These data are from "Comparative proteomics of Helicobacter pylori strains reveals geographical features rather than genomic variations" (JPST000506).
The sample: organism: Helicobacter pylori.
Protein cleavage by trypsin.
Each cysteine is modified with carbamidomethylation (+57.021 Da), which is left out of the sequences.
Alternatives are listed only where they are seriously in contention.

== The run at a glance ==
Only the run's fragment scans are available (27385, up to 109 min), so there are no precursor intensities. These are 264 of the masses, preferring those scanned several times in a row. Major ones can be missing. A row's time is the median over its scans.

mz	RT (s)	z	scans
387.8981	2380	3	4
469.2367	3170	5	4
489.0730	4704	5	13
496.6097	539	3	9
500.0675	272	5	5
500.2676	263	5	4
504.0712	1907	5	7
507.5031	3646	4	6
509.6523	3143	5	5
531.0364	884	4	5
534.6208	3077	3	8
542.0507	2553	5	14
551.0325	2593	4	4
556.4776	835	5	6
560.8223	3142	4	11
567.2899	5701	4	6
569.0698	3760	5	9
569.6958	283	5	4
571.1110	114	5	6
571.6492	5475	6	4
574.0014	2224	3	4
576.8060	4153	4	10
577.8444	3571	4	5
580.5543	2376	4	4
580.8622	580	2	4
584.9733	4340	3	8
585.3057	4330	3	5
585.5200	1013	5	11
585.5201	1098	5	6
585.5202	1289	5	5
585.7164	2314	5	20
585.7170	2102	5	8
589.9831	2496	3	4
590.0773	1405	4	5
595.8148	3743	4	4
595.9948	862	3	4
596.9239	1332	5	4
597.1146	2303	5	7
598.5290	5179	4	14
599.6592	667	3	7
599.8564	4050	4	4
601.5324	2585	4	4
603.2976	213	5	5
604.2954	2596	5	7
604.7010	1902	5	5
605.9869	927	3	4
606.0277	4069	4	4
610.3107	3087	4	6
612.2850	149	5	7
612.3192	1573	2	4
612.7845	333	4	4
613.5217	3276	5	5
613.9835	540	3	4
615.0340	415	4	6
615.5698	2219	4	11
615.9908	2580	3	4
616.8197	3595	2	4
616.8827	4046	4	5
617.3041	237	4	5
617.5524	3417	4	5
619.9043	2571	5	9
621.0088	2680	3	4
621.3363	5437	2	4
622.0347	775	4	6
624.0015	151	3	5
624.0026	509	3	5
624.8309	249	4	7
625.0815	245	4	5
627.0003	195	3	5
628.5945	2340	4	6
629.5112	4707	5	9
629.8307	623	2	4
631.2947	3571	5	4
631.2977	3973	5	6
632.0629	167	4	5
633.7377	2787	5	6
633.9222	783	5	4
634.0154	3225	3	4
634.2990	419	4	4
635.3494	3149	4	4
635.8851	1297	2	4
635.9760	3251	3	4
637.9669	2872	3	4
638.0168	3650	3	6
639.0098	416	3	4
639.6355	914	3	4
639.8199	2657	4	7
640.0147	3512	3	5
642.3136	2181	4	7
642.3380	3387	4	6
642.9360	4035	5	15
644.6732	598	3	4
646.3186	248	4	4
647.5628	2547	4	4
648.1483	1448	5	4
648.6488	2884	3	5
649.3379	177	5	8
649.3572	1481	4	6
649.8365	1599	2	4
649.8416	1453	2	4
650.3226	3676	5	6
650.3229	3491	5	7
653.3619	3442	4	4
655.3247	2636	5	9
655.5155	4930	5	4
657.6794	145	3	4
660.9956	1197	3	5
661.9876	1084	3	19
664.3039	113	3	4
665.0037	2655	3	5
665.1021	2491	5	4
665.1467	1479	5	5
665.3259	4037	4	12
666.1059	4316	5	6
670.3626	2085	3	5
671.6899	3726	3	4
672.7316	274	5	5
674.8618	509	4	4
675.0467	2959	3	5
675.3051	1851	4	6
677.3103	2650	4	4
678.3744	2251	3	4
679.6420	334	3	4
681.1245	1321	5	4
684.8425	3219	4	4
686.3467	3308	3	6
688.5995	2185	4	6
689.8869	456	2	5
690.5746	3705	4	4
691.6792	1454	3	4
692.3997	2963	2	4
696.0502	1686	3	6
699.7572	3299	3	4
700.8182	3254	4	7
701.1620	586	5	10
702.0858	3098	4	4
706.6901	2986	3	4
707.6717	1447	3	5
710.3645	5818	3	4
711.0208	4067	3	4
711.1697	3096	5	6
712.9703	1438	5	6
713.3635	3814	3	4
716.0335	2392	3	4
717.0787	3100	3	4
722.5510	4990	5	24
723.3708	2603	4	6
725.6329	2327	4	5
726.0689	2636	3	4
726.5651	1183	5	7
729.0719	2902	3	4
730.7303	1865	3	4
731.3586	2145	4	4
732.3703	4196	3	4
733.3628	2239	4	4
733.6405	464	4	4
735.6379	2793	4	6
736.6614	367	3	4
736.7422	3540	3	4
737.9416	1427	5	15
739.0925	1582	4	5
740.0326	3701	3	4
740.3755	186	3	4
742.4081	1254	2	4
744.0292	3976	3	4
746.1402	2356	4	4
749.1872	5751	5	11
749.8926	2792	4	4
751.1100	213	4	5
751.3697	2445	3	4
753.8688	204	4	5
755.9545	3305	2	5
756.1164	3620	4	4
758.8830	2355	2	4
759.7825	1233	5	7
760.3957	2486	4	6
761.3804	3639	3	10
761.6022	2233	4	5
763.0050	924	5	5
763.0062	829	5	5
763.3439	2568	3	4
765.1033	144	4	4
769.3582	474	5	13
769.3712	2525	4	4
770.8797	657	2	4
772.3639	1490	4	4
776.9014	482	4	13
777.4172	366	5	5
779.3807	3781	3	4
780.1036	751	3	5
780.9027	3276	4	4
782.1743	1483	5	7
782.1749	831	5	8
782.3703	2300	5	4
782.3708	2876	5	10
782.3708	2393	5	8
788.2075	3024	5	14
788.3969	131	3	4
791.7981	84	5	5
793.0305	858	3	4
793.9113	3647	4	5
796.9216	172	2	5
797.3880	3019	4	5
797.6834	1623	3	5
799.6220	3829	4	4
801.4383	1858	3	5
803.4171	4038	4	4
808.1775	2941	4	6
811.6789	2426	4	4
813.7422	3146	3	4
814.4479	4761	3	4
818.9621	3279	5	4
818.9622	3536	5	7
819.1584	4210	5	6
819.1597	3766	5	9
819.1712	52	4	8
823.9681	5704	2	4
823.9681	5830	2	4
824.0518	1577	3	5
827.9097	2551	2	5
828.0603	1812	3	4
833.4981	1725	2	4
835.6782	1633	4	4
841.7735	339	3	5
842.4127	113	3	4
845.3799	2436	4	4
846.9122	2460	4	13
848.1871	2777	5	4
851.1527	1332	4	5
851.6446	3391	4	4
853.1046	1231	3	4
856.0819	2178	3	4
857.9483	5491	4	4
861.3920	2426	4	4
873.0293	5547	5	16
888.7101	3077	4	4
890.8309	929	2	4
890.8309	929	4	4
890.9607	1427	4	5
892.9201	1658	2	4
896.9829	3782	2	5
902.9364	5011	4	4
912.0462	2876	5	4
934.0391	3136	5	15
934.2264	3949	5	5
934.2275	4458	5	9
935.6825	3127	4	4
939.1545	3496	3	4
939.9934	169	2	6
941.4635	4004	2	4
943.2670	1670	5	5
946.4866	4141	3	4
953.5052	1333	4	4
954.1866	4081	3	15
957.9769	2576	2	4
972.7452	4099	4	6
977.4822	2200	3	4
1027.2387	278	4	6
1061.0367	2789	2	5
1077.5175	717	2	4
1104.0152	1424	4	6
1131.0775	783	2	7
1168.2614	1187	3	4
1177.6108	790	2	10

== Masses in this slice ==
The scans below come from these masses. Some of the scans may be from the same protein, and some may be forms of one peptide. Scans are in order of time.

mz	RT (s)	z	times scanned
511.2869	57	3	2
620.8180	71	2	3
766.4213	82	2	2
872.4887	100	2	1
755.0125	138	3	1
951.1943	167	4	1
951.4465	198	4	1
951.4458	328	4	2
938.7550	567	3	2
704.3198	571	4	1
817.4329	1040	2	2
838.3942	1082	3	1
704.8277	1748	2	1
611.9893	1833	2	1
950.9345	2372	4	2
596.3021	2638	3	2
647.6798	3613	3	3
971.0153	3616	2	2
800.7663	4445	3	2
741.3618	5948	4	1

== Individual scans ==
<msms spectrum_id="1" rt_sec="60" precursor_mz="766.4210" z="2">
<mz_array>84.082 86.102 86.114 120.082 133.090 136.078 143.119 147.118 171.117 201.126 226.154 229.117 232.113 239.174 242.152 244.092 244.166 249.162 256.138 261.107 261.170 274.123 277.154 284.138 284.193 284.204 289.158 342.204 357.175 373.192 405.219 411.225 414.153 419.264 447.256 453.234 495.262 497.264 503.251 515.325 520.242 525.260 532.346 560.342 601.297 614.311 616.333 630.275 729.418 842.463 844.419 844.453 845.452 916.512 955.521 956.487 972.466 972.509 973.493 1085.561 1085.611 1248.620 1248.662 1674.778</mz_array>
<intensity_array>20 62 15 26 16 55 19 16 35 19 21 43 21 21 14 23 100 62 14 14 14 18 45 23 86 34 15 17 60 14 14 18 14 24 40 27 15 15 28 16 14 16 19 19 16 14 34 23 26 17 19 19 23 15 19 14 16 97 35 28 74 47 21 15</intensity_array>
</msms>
Identified fragments:
* 136.08 = immonium Y
* 143.12 = a2
* 226.15 = y2-H2O
* 244.17 = y2
* 284.19 = b3
* 357.18 = internal LQD
* 419.26 = a4
* 447.26 = b4
* 532.35 = a5
* 560.34 = b5
* 616.33 = y10-NH3 2+
* 729.42 = y6
* 844.45 = y7
* 916.51 = b8
* 972.51 = y8
* 1085.61 = y9
* 1248.66 = y10
First choice: GLLYLQDILCVPK [almost certain, 99%]

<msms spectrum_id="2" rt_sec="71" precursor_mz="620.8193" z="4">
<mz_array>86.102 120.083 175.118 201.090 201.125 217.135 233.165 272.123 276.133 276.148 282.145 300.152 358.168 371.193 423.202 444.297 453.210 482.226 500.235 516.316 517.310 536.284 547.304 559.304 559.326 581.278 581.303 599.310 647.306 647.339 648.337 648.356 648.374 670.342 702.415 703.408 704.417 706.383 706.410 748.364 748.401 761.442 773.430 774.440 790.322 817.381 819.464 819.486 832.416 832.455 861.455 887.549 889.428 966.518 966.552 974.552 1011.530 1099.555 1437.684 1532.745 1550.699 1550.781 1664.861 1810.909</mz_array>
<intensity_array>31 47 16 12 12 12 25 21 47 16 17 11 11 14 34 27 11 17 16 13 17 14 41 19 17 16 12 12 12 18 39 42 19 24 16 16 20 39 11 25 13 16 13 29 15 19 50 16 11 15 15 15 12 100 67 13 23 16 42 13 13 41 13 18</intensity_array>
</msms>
Identified fragments:
* 120.08 = immonium F
* 201.13 = a2
* 272.12 = internal AQ[+0.9840]A
* 282.15 = b3-H2O
* 300.15 = b3
* 371.19 = internal VAQ[+0.9840]A
* 453.21 = internal LSDH
* 482.23 = b5-H2O
* 500.24 = b5
* 547.30 = y5
* 581.30 = b6-H2O
* 599.31 = b6
* 648.36 = y6
* 670.34 = b7
* 761.44 = y7
* 832.42 = y15 2+
* 1011.53 = y9
* 1437.68 = y13
* 1532.75 = y14-H2O
* 1550.78 = y14
* 1810.91 = y16
First choice: EVAQ[+0.9840]AVAFLLSDHSSYITGETLK [about even, 50%]; else EVAQAVAFLLSDHSSYITGETLK via the M+1 peak [about even, 40%]
Deamidation and a 13C precursor both add about 1 Da.

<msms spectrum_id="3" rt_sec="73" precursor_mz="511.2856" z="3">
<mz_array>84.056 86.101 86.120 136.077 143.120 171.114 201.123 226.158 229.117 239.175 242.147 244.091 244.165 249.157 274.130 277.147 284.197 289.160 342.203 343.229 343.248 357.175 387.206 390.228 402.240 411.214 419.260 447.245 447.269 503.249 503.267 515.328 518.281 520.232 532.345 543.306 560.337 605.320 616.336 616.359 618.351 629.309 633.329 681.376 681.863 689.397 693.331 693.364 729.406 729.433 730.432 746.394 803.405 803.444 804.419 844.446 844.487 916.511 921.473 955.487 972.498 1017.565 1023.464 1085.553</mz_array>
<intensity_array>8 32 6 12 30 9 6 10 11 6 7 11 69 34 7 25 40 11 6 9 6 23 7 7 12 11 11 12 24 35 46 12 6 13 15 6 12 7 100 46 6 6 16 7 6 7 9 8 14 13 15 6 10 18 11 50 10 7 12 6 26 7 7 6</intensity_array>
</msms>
The same neutral mass as scan 1, at another charge and at about the same time. Shared peaks include scan 1's b3, b5, b8, y2, y6 and y7.
Identified fragments:
* 136.08 = immonium Y
* 143.12 = a2
* 171.11 = b2
* 244.17 = y2
* 284.20 = b3
* 342.20 = internal DIL
* 343.23 = y3
* 357.18 = internal LQD
* 387.21 = internal ILC
* 447.27 = b4
* 503.27 = y4
* 532.35 = a5
* 543.31 = y9 2+
* 560.34 = b5
* 616.36 = y5
* 681.38 = y11 2+
* 729.41 = y12-NH3 2+
* 729.43 = y6
* 803.44 = b7
* 844.45 = y7
* 916.51 = b8
* 955.49 = y8-NH3
First choice: GLLYLQDILCVPK [almost certain, 99%]

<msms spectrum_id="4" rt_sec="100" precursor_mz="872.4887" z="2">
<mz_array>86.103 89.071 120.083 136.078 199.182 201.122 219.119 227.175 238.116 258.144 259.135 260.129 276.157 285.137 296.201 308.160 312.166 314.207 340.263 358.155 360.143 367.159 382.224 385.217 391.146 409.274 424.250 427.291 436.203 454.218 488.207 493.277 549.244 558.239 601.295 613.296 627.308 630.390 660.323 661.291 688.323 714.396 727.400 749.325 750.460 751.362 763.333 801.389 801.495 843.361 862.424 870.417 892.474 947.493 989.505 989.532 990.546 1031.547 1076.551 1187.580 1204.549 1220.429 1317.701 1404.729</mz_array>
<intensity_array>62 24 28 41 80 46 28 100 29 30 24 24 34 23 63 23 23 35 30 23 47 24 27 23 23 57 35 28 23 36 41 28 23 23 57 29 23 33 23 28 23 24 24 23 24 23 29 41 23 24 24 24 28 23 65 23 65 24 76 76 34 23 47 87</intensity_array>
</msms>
Identified fragments:
* 120.08 = immonium F
* 199.18 = a2
* 227.18 = b2
* 258.14 = y2-H2O
* 276.16 = y2
* 314.21 = internal LLS
* 340.26 = b3
* 409.27 = b4-H2O
* 427.29 = b4
* 601.30 = internal PFN[+0.9840]QL
* 630.39 = y5
* 727.40 = y6-H2O
* 892.47 = y7
* 989.53 = y8
* 1076.55 = y9
* 1187.58 = y10-NH3
* 1317.70 = y11
* 1404.73 = y12
First choice: ILLSLQSPFN[+0.9840]QLIEK [highly likely, 90%]

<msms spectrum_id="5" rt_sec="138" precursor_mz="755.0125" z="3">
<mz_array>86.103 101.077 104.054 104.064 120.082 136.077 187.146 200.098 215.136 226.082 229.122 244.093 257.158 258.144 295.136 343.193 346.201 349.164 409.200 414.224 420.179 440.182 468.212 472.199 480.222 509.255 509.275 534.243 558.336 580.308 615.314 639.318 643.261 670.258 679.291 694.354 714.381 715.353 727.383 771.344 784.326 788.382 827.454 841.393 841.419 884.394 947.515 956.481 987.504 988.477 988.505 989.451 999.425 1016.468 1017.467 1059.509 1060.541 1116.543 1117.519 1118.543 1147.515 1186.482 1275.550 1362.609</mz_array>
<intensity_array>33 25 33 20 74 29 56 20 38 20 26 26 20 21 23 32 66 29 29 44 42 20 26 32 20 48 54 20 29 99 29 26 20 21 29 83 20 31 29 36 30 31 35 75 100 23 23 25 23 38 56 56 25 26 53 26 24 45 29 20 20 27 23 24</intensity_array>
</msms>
Identified fragments:
* 104.05 = immonium M
* 120.08 = immonium F
* 136.08 = immonium Y
* 187.15 = a2
* 215.14 = b2
* 257.16 = y2-H2O
* 258.14 = y2-NH3
* 343.19 = b3
* 472.20 = internal NELD
* 480.22 = internal AFFN
* 509.28 = y4
* 580.31 = y5
* 694.35 = y6
* 771.34 = b7-NH3
* 841.42 = y7
* 988.48 = y8
* 1016.47 = b9
* 1059.51 = y9
* 1116.54 = y10
* 1147.52 = b10
* 1275.55 = b12
* 1362.61 = y12
First choice: TLQAMNELDMGAFFNAYAQK [almost certain, 99%]

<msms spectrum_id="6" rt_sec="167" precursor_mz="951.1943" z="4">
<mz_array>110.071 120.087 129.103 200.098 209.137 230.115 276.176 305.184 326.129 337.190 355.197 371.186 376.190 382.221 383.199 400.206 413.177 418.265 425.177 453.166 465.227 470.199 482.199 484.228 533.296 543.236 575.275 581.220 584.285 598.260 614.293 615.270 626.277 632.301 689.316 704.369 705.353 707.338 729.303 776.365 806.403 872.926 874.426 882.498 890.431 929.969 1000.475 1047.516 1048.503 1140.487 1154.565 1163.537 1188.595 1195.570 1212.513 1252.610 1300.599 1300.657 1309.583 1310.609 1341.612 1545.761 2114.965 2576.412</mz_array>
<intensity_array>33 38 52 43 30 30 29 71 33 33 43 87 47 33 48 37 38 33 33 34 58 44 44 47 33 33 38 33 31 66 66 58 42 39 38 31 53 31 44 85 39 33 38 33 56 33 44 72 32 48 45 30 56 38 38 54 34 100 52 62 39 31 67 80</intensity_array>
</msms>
Identified fragments:
* 110.07 = immonium H
* 129.10 = y1-H2O
* 305.18 = y3
* 376.19 = internal FLD
* 383.20 = b4-NH3
* 418.27 = y4
* 470.20 = internal PSGNGG
* 533.30 = y5
* 614.29 = b6-H2O
* 615.27 = b6-NH3
* 632.30 = b6
* 704.37 = y7
* 705.35 = y21 3+
* 1047.52 = y11
* 1048.50 = y21-H2O 2+
* 1212.51 = b14-NH3
* 1300.60 = b15
First choice: QASITMGPSGNGGAAGAFLDAALAQHVFNSANAGNDLSAK [about even, 60%]; else anything else [about even, 40%]

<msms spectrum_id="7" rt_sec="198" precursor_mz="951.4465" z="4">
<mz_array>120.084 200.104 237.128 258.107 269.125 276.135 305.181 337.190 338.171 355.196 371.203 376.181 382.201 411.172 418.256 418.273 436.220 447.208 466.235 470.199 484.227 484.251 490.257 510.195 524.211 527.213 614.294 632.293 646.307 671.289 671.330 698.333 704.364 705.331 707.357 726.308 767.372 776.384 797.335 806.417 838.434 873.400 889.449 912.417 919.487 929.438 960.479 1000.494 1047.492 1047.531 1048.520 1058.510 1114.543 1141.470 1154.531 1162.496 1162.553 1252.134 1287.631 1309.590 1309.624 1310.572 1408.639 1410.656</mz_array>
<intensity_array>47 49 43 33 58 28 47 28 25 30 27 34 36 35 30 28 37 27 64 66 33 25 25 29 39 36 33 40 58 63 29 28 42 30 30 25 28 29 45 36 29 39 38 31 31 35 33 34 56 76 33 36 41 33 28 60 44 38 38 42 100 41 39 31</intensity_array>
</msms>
Identified fragments:
* 120.08 = immonium F
* 200.10 = b2
* 258.11 = internal DAA
* 269.13 = b3-H2O
* 276.14 = internal GAF
* 305.18 = y3
* 382.20 = b4-H2O
* 418.27 = y4
* 436.22 = y9-H2O 2+
* 470.20 = internal PSGNGG
* 614.29 = b6-H2O
* 646.31 = y13-H2O 2+
* 671.33 = b7-H2O
* 704.36 = y7
* 873.40 = b9
* 889.45 = y9
* 912.42 = b10-H2O
* 960.48 = y10
* 1000.49 = y20 2+
* 1047.49 = y11
* 1114.54 = y22 2+
* 1162.55 = y12
* 1252.13 = y25 2+
* 1287.63 = y26 2+
* 1309.59 = y13
* 1410.66 = b17-H2O
First choice: QASITMGPSGNGGAAGAFLDAALAQHVFN[+0.9840]SANAGNDLSAK [highly likely, 90%]

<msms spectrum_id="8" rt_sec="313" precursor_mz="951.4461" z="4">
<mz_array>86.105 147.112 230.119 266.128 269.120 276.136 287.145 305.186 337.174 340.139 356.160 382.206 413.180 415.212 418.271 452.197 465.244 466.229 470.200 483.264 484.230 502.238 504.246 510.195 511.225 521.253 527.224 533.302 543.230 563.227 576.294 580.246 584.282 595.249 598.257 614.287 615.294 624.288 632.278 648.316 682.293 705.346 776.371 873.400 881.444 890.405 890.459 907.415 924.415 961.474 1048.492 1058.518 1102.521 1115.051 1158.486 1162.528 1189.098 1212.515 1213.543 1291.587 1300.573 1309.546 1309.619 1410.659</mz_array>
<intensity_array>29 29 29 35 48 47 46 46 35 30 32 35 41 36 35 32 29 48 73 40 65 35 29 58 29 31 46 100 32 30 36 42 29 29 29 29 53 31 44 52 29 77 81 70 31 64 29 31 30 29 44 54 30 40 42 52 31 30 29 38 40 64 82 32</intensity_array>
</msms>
The same precursor as scan 7, but 2 min later. A modification may sit on another residue here, which would move the fragments between the two sites. Shared peaks include scan 7's b9, y3, y4, y12 and y13.
Identified fragments:
* 147.11 = y1
* 269.12 = b3-H2O
* 276.14 = internal GAF
* 305.19 = y3
* 382.21 = b4-H2O
* 413.18 = internal PSGNG
* 418.27 = y4
* 470.20 = internal PSGNGG
* 483.26 = b5-H2O
* 533.30 = y5
* 614.29 = b6-H2O
* 648.32 = y6
* 705.35 = y7
* 776.37 = y8
* 873.40 = b9
* 890.41 = y9
* 961.47 = y10
* 1048.49 = y11
* 1162.53 = y12
* 1212.52 = b14-NH3
* 1291.59 = y13-H2O
* 1300.57 = b15
* 1309.62 = y13
* 1410.66 = b17-H2O
First choice: QASITMGPSGNGGAAGAFLDAALAQHVFNSANAGN[+0.9840]DLSAK [highly likely, 85%]; else anything else [less likely, 15%]

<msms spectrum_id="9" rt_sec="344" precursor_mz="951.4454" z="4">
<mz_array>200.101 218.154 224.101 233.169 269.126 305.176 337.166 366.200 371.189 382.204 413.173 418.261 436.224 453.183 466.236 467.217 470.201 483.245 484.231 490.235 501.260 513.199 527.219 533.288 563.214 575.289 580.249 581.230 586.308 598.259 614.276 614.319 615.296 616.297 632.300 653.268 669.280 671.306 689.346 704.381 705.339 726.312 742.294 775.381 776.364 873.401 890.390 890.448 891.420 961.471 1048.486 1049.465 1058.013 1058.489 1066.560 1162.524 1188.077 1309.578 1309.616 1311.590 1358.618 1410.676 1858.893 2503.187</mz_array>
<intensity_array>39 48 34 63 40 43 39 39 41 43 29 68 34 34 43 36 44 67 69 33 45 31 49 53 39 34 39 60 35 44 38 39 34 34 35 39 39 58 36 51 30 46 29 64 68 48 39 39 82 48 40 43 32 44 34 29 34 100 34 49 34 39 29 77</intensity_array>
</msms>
Same precursor as scan 8. Recurring here: that scan's b9, y4, y7, y8, y10, y11, y12 and y13.
Identified fragments:
* 200.10 = b2
* 218.15 = y2
* 269.13 = b3-H2O
* 305.18 = y3
* 371.19 = internal LDAA
* 382.20 = b4-H2O
* 413.17 = internal PSGNG
* 418.26 = y4
* 436.22 = internal AQHV
* 483.25 = b5-H2O
* 484.23 = b5-NH3
* 501.26 = b5
* 533.29 = y5
* 632.30 = b6
* 671.31 = b7-H2O
* 705.34 = y7
* 776.36 = y8
* 873.40 = b9
* 961.47 = y10
* 1048.49 = y11
* 1049.47 = y21-NH3 2+
* 1058.01 = y21 2+
* 1162.52 = y12
* 1188.08 = y23 2+
* 1309.62 = y13
* 2503.19 = y25
First choice: QASITMGPSGNGGAAGAFLDAALAQHVFNSANAGN[+0.9840]DLSAK [highly likely, 85%]; else anything else [less likely, 15%]

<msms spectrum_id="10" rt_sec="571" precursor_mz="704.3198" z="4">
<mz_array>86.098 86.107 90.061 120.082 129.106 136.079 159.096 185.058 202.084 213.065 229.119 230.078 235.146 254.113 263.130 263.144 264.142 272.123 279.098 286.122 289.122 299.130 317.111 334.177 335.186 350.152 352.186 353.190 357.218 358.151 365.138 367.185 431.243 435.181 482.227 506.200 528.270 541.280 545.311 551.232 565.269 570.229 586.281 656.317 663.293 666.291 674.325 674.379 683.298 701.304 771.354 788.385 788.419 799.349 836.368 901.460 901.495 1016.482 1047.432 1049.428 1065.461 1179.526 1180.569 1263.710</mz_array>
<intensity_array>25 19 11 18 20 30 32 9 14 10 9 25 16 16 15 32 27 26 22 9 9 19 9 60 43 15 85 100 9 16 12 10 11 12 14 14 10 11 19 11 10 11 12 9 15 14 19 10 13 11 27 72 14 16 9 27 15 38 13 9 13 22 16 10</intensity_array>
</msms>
Identified fragments:
* 86.10 = immonium L/I
* 202.08 = a2
* 230.08 = b2
* 254.11 = internal SPS-H2O
* 272.12 = internal SPS
* 317.11 = b3
* 528.27 = y5-NH3
* 545.31 = y5
* 586.28 = internal PSSISN
* 683.30 = b7-H2O
* 701.30 = b7
* 771.35 = y7-NH3
* 788.39 = y7
* 901.46 = y8
* 1016.48 = y9
* 1047.43 = b10-H2O
* 1065.46 = b10
First choice: DNSPSSISNYWLDGVYDINENNGIK [highly likely, 90%]

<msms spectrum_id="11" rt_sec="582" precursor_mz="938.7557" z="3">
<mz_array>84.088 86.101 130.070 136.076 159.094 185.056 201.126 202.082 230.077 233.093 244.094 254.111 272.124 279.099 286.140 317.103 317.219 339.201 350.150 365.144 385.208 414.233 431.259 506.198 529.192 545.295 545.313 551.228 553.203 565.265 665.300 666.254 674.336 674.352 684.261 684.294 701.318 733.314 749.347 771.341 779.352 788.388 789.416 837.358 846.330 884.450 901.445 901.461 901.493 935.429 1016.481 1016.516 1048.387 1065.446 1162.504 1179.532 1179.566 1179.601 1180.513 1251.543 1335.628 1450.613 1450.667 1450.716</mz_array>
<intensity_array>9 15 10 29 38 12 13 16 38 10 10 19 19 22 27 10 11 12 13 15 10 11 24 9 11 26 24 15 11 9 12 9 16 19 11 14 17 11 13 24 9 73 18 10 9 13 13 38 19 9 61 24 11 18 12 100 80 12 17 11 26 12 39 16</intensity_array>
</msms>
Same neutral mass as scan 10, in a different charge state and at about the same time. Shared peaks include scan 10's b2, b3, b7, b10, y7 and y8.
Identified fragments:
* 136.08 = immonium Y
* 159.09 = immonium W
* 202.08 = a2
* 230.08 = b2
* 244.09 = internal NE
* 272.12 = internal SPS
* 279.10 = internal YD
* 286.14 = internal LDG
* 317.10 = b3
* 317.22 = y3
* 350.15 = internal YW
* 365.14 = internal SNY
* 385.21 = internal PSSI
* 414.23 = y4-NH3
* 431.26 = y4
* 545.30 = y5
* 551.23 = internal SNYW
* 674.35 = y6
* 684.29 = b7-NH3
* 701.32 = b7
* 788.39 = y7
* 884.45 = y8-NH3
* 901.46 = y8
* 1016.52 = y9
* 1065.45 = b10
* 1179.57 = y10
* 1251.54 = b11
* 1335.63 = y12
* 1450.67 = y13
First choice: DNSPSSISNYWLDGVYDINENNGIK [almost certain, 99%]

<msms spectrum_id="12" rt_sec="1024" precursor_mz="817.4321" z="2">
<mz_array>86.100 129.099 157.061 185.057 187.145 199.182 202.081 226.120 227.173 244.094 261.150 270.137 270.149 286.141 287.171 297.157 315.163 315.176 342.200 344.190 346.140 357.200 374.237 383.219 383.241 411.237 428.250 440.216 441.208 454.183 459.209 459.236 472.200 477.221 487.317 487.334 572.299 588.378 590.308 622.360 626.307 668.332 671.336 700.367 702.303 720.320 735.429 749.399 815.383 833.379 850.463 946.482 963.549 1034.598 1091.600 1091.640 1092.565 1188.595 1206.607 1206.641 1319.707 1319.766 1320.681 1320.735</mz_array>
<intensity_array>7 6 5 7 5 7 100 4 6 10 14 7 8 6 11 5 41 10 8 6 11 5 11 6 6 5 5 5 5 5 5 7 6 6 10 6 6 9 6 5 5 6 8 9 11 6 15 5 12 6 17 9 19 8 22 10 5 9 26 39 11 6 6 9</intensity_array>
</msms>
Identified fragments:
* 185.06 = b2-NH3
* 202.08 = b2
* 227.17 = internal LL
* 244.09 = internal DGA
* 261.15 = y2
* 286.14 = internal LDG
* 287.17 = a3
* 297.16 = b3-H2O
* 315.16 = b3
* 342.20 = internal LLD
* 374.24 = y3
* 428.25 = b4
* 487.32 = y4
* 588.38 = y5
* 671.34 = b7
* 735.43 = y6
* 850.46 = y7
* 963.55 = y8
* 1034.60 = y9
* 1091.60 = y10
* 1206.64 = y11
* 1319.71 = y12
First choice: SNLLDGALDFTLLNK [almost certain, 99%]

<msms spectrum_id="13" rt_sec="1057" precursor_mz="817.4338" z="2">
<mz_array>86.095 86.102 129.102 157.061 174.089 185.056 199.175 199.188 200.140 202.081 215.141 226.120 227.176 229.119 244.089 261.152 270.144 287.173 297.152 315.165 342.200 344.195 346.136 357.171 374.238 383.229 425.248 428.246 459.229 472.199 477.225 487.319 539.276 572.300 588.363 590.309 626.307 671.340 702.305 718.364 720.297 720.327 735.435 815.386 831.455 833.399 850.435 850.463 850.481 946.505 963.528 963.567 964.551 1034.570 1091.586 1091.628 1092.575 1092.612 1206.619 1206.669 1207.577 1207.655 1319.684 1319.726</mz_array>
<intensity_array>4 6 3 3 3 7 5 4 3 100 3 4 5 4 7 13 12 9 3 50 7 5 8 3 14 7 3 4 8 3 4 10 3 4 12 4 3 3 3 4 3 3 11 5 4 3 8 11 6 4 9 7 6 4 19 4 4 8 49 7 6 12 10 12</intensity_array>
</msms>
The same precursor as scan 12. Shared peaks include scan 12's y2, y3, y4, y6, y7, y8, y11 and y12.
Identified fragments:
* 86.10 = immonium L/I
* 129.10 = y1-H2O
* 174.09 = a2
* 185.06 = b2-NH3
* 202.08 = b2
* 227.18 = internal LL
* 261.15 = y2
* 287.17 = a3
* 297.15 = b3-H2O
* 315.17 = b3
* 342.20 = internal LLD
* 374.24 = y3
* 428.25 = b4
* 487.32 = y4
* 588.36 = y5
* 671.34 = b7
* 735.44 = y6
* 850.46 = y7
* 946.51 = y8-NH3
* 963.57 = y8
* 1034.57 = y9
* 1091.63 = y10
* 1206.62 = y11
* 1319.73 = y12
First choice: SNLLDGALDFTLLNK [almost certain, 99%]

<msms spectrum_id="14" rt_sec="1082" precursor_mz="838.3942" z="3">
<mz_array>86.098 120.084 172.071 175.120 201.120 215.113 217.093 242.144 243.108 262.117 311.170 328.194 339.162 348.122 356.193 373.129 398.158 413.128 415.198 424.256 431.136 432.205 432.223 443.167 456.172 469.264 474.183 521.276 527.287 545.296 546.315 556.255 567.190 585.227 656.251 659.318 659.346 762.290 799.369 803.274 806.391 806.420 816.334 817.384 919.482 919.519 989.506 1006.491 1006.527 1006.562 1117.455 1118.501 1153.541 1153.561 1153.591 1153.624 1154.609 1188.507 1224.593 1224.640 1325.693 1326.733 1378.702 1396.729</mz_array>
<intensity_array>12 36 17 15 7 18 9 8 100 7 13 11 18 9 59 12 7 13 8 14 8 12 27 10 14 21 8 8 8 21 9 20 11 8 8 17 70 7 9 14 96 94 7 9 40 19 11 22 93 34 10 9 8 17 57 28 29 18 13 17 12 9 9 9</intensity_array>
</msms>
Identified fragments:
* 86.10 = immonium L/I
* 120.08 = immonium F
* 172.07 = b2
* 175.12 = y1
* 215.11 = a3
* 243.11 = b3
* 262.12 = internal FN
* 339.16 = b4-NH3
* 348.12 = internal SME
* 356.19 = b4
* 415.20 = y3-NH3
* 432.22 = y3
* 527.29 = y4-H2O
* 545.30 = y4
* 659.35 = y5
* 799.37 = b8-NH3
* 806.42 = y6
* 919.48 = y7
* 989.51 = y8-NH3
* 1006.53 = y8
* 1153.59 = y9
* 1188.51 = b12
* 1224.64 = y10
* 1325.69 = y11
* 1378.70 = y12-H2O
* 1396.73 = y12
First choice: NGALISMEN[+0.9840]GEATAFSLFNIQER [more likely than not, 75%]; else anything else [less likely, 25%]

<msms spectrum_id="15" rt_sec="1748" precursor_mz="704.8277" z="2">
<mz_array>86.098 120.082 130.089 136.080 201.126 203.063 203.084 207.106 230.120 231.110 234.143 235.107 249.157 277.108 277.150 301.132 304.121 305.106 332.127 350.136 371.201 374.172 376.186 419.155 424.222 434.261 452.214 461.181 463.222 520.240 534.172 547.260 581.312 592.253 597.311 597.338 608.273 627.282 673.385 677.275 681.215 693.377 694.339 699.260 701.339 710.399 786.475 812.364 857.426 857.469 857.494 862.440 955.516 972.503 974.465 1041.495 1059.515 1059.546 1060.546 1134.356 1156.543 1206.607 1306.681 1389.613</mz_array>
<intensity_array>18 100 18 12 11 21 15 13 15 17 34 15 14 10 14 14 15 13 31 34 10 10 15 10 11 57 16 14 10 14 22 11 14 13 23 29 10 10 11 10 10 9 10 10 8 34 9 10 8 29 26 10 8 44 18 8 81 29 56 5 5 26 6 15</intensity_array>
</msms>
Identified fragments:
* 86.10 = immonium L/I
* 120.08 = immonium F
* 130.09 = y1-NH3
* 203.06 = b2
* 234.14 = y2
* 235.11 = internal SF
* 332.13 = b3-H2O
* 350.14 = b3
* 376.19 = internal DFL
* 419.16 = b4-H2O
* 424.22 = internal FLY
* 434.26 = y4
* 693.38 = y6-NH3
* 699.26 = b6
* 710.40 = y6
* 857.47 = y7
* 972.50 = y8
* 1059.55 = y9
* 1206.61 = y10
First choice: N[+0.9840]SFSDFLYSISK [almost certain, 98%]

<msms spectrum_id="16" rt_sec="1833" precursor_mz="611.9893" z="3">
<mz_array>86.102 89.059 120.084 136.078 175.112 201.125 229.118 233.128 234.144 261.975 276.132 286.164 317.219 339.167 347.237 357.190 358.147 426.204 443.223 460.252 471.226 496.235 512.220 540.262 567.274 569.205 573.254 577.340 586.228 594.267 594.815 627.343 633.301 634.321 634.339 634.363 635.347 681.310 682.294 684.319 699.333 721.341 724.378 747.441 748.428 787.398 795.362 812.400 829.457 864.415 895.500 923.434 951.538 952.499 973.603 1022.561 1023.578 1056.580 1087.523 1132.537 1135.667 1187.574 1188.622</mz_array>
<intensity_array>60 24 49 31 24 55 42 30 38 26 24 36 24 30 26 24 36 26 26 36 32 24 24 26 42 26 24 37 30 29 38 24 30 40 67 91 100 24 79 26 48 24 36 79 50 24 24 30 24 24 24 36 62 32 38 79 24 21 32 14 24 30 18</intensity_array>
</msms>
Identified fragments:
* 136.08 = immonium Y
* 201.13 = a2
* 229.12 = b2
* 317.22 = y3
* 577.34 = y5
* 634.36 = y6
* 681.31 = b7-H2O
* 682.29 = b7-NH3
* 699.33 = b7
* 747.44 = y7
* 812.40 = b8
* 923.43 = b10-NH3
* 951.54 = y9
* 1022.56 = y10
* 1087.52 = b11
* 1135.67 = y11
First choice: DLDNAGLIAGFIGPYGLK [highly likely, 90%]

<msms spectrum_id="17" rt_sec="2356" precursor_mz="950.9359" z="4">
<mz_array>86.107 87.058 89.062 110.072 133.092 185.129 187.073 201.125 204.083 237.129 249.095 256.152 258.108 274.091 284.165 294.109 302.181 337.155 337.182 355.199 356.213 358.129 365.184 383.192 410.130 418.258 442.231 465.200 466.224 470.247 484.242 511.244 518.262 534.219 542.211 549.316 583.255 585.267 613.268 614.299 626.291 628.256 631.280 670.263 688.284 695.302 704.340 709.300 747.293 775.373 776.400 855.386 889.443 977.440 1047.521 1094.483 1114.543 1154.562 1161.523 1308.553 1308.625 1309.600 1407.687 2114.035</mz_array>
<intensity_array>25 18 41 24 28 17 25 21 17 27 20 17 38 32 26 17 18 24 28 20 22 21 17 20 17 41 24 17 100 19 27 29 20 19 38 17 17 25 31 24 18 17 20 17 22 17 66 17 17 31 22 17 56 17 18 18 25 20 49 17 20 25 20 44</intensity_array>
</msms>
Identified fragments:
* 110.07 = immonium H
* 201.13 = y2-NH3
* 258.11 = internal DAA
* 355.20 = a4
* 365.18 = b4-H2O
* 383.19 = b4
* 418.26 = y4
* 466.22 = b5-H2O
* 484.24 = b5
* 613.27 = b6-H2O
* 631.28 = b6
* 688.28 = b7
* 704.34 = y14 2+
* 889.44 = y9
* 1047.52 = y11
* 1308.63 = y13
* 1407.69 = y14
* 2114.04 = y21
First choice: [-17.0265]-QASITM[+15.9949]GPSGNGGAAGAFLDAALAQHVFNSANAGNDLSAK [highly likely, 90%]

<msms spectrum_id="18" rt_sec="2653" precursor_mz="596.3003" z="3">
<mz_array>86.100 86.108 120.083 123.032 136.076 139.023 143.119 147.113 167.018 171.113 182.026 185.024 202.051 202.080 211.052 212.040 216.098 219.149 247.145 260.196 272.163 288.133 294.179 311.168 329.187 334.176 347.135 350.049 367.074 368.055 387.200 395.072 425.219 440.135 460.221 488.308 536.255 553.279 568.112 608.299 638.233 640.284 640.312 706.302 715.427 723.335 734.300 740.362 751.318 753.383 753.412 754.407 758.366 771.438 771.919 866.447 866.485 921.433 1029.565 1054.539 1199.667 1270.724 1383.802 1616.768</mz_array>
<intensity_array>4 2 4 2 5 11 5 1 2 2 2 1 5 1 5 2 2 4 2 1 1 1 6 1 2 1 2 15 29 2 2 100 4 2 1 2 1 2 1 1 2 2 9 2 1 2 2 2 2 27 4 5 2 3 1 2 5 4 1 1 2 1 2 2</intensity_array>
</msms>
Identified fragments:
* 120.08 = immonium F
* 136.08 = immonium Y
* 143.12 = a2
* 147.11 = y1
* 171.11 = b2
* 294.18 = y2
* 347.14 = internal SQM
* 425.22 = y3
* 460.22 = internal LSQM
* 536.26 = y4-NH3
* 553.28 = y4
* 640.31 = y5
* 740.36 = b8-NH3
* 753.38 = y6
* 866.49 = y7
First choice: GILNGTSNYILSQMFK via the M+1 peak [highly likely, 90%]

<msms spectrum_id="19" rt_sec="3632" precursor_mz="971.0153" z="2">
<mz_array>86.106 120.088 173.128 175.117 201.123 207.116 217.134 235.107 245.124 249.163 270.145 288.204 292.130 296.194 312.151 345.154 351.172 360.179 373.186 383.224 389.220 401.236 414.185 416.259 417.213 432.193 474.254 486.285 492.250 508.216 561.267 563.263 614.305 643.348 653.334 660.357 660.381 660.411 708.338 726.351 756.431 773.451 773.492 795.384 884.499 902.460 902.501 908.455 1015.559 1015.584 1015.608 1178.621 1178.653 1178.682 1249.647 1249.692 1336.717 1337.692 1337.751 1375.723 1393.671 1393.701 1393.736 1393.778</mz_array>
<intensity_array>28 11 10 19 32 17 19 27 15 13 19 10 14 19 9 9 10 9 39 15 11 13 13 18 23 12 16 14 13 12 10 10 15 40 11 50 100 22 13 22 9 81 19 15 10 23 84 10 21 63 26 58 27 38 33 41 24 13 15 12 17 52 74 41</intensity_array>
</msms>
Identified fragments:
* 173.13 = a2
* 175.12 = y1
* 201.12 = b2
* 235.11 = internal SF
* 288.20 = y2
* 296.19 = b3-H2O
* 373.19 = internal PFQ
* 383.22 = b4-H2O
* 401.24 = b4
* 416.26 = y3
* 643.35 = y5-NH3
* 660.36 = y11-NH3 2+
* 660.38 = y5
* 756.43 = y6-NH3
* 773.45 = y6
* 884.50 = y7-H2O
* 902.50 = y7
* 908.46 = b9-H2O
* 1015.58 = y8
* 1178.65 = y9
* 1249.69 = y10
* 1336.72 = y11
* 1375.72 = y12-H2O
* 1393.74 = y12
First choice: LSLSFGSAYIELPFQIR [almost certain, 99%]

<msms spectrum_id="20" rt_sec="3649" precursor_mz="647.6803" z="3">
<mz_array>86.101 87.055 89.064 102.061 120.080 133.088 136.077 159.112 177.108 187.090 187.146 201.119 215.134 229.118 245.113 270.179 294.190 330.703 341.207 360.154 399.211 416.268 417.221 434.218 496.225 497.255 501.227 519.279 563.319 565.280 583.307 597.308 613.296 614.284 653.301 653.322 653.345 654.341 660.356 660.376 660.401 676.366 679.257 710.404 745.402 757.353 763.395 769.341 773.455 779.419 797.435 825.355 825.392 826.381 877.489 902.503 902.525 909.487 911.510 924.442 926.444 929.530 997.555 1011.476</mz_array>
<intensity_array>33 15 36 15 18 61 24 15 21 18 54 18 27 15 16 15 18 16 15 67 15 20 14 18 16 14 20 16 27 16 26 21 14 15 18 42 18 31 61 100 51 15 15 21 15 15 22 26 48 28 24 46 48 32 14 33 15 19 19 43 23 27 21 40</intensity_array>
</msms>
Same neutral mass as scan 19, at another charge and at about the same time. The peaks in common include scan 19's b2, y3, y5, y6 and y7.
Identified fragments:
* 120.08 = immonium F
* 136.08 = immonium Y
* 201.12 = b2
* 416.27 = y3
* 519.28 = internal YIEL
* 563.32 = y4
* 660.36 = y11-NH3 2+
* 660.38 = y5
* 745.40 = b8-H2O
* 763.40 = b8
* 773.46 = y6
* 902.50 = y7
* 926.44 = b9
* 997.56 = y8-H2O
First choice: LSLSFGSAYIELPFQIR [highly likely, 90%]

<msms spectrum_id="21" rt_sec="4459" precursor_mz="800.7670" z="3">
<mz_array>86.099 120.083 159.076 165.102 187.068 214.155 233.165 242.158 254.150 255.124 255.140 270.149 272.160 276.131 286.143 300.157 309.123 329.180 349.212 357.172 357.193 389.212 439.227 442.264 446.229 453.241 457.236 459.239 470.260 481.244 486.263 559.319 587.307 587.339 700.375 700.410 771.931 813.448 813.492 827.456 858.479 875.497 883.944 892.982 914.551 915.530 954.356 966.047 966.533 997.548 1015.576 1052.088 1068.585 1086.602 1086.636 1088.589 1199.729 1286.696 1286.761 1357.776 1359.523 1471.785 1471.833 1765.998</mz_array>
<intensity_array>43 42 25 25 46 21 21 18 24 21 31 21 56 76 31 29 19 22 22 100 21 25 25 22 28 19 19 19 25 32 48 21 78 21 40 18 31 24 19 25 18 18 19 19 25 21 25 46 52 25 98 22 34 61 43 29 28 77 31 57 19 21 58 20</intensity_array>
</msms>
Identified fragments:
* 86.10 = immonium L/I
* 120.08 = immonium F
* 159.08 = a2
* 187.07 = b2
* 272.16 = a3
* 300.16 = b3
* 349.21 = y3
* 357.17 = b4
* 470.26 = b5
* 486.26 = y4
* 587.31 = y5
* 700.41 = y6
* 771.93 = y15 2+
* 813.49 = y7
* 858.48 = b8
* 966.05 = y18 2+
* 997.55 = y9-H2O
* 1015.58 = y9
* 1068.59 = y10-H2O
* 1086.60 = y10
* 1357.78 = y13
* 1471.83 = y14
* 1766.00 = y17-H2O
First choice: DAIGLFQIANASIATTILTHTTK [almost certain, 99%]

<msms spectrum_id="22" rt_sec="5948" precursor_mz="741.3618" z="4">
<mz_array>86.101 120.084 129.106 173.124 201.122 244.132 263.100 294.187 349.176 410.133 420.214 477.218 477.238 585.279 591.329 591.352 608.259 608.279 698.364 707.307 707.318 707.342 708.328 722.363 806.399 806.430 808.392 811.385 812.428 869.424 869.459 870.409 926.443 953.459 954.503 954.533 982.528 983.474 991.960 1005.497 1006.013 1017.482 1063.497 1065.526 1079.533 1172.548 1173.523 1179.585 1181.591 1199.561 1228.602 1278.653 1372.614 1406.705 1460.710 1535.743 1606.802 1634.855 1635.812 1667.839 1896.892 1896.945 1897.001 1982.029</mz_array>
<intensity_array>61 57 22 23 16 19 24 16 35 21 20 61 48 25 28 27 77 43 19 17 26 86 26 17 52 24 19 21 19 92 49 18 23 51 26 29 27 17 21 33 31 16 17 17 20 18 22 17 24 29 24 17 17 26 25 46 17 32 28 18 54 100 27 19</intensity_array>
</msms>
Identified fragments:
* 201.12 = a2
* 926.44 = y17-NH3 2+
* 1005.50 = b18 2+
* 1065.53 = y10
* 1406.71 = b13
* 1535.74 = b14
* 1896.89 = b17
First choice: IDKPAAEPDRVVDEVFDLFVAMGANDK via the M+1 peak [less likely, 30%]; else anything else [more likely than not, 70%]

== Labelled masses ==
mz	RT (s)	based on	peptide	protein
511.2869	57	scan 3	GLLYLQDILCVPK	a variant or close relative of repB
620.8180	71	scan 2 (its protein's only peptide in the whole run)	EVAQ[+0.9840]AVAFLLSDHSSYITGETLK (uncertain)	a variant or close relative of fabG (rests on one peptide)
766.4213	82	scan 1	GLLYLQDILCVPK	a variant or close relative of repB
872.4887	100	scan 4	ILLSLQSPFN[+0.9840]QLIEK	ureF
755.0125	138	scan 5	TLQAMNELDMGAFFNAYAQK	a variant or close relative of ureF
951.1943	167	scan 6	QASITMGPSGNGGAAGAFLDAALAQHVFNSANAGNDLSAK (uncertain)	a variant or close relative of Membrane protein (A0A1A9H8U9), if the peptide is right
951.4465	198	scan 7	QASITMGPSGNGGAAGAFLDAALAQHVFN[+0.9840]SANAGNDLSAK	a variant or close relative of Membrane protein (A0A1A9H8U9)
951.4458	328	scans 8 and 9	QASITMGPSGNGGAAGAFLDAALAQHVFNSANAGN[+0.9840]DLSAK	a variant or close relative of Membrane protein (A0A1A9H8U9)
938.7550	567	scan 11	DNSPSSISNYWLDGVYDINENNGIK	TonB-dependent receptor family protein (A0A7K1NZE2)
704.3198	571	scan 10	DNSPSSISNYWLDGVYDINENNGIK	TonB-dependent receptor family protein (A0A7K1NZE2)
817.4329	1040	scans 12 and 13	SNLLDGALDFTLLNK	a variant or close relative of Outer membrane protein (A0ABD7CDV8)
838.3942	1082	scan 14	NGALISMEN[+0.9840]GEATAFSLFNIQER (uncertain)	bipA, if the peptide is right
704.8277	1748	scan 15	N[+0.9840]SFSDFLYSISK	Outer membrane protein (A0ABD7CDV8)
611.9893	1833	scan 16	DLDNAGLIAGFIGPYGLK	a variant or close relative of proS
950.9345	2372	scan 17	[-17.0265]-QASITM[+15.9949]GPSGNGGAAGAFLDAALAQHVFNSANAGNDLSAK	a variant or close relative of Membrane protein (A0A1A9H8U9)
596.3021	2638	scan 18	GILNGTSNYILSQMFK via the M+1 peak	hom
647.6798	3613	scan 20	LSLSFGSAYIELPFQIR	a variant or close relative of Cytochrome C biogenesis protein (A0A7K1P1I0)
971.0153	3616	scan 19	LSLSFGSAYIELPFQIR	a variant or close relative of Cytochrome C biogenesis protein (A0A7K1P1I0)
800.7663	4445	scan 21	DAIGLFQIANASIATTILTHTTK	lpxE
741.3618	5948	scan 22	IDKPAAEPDRVVDEVFDLFVAMGANDK via the M+1 peak (only a guess)	a variant or close relative of bipA, if the peptide is right

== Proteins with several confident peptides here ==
- Scans 4 and 5: 2 peptides of Urease accessory protein UreF (ureF, A0A4Y4XJA0) or of its close relatives.
- Scans 12, 13 and 15: 2 peptides of Outer membrane protein (HGK51_05195, A0ABD7CDV8) or of its close relatives.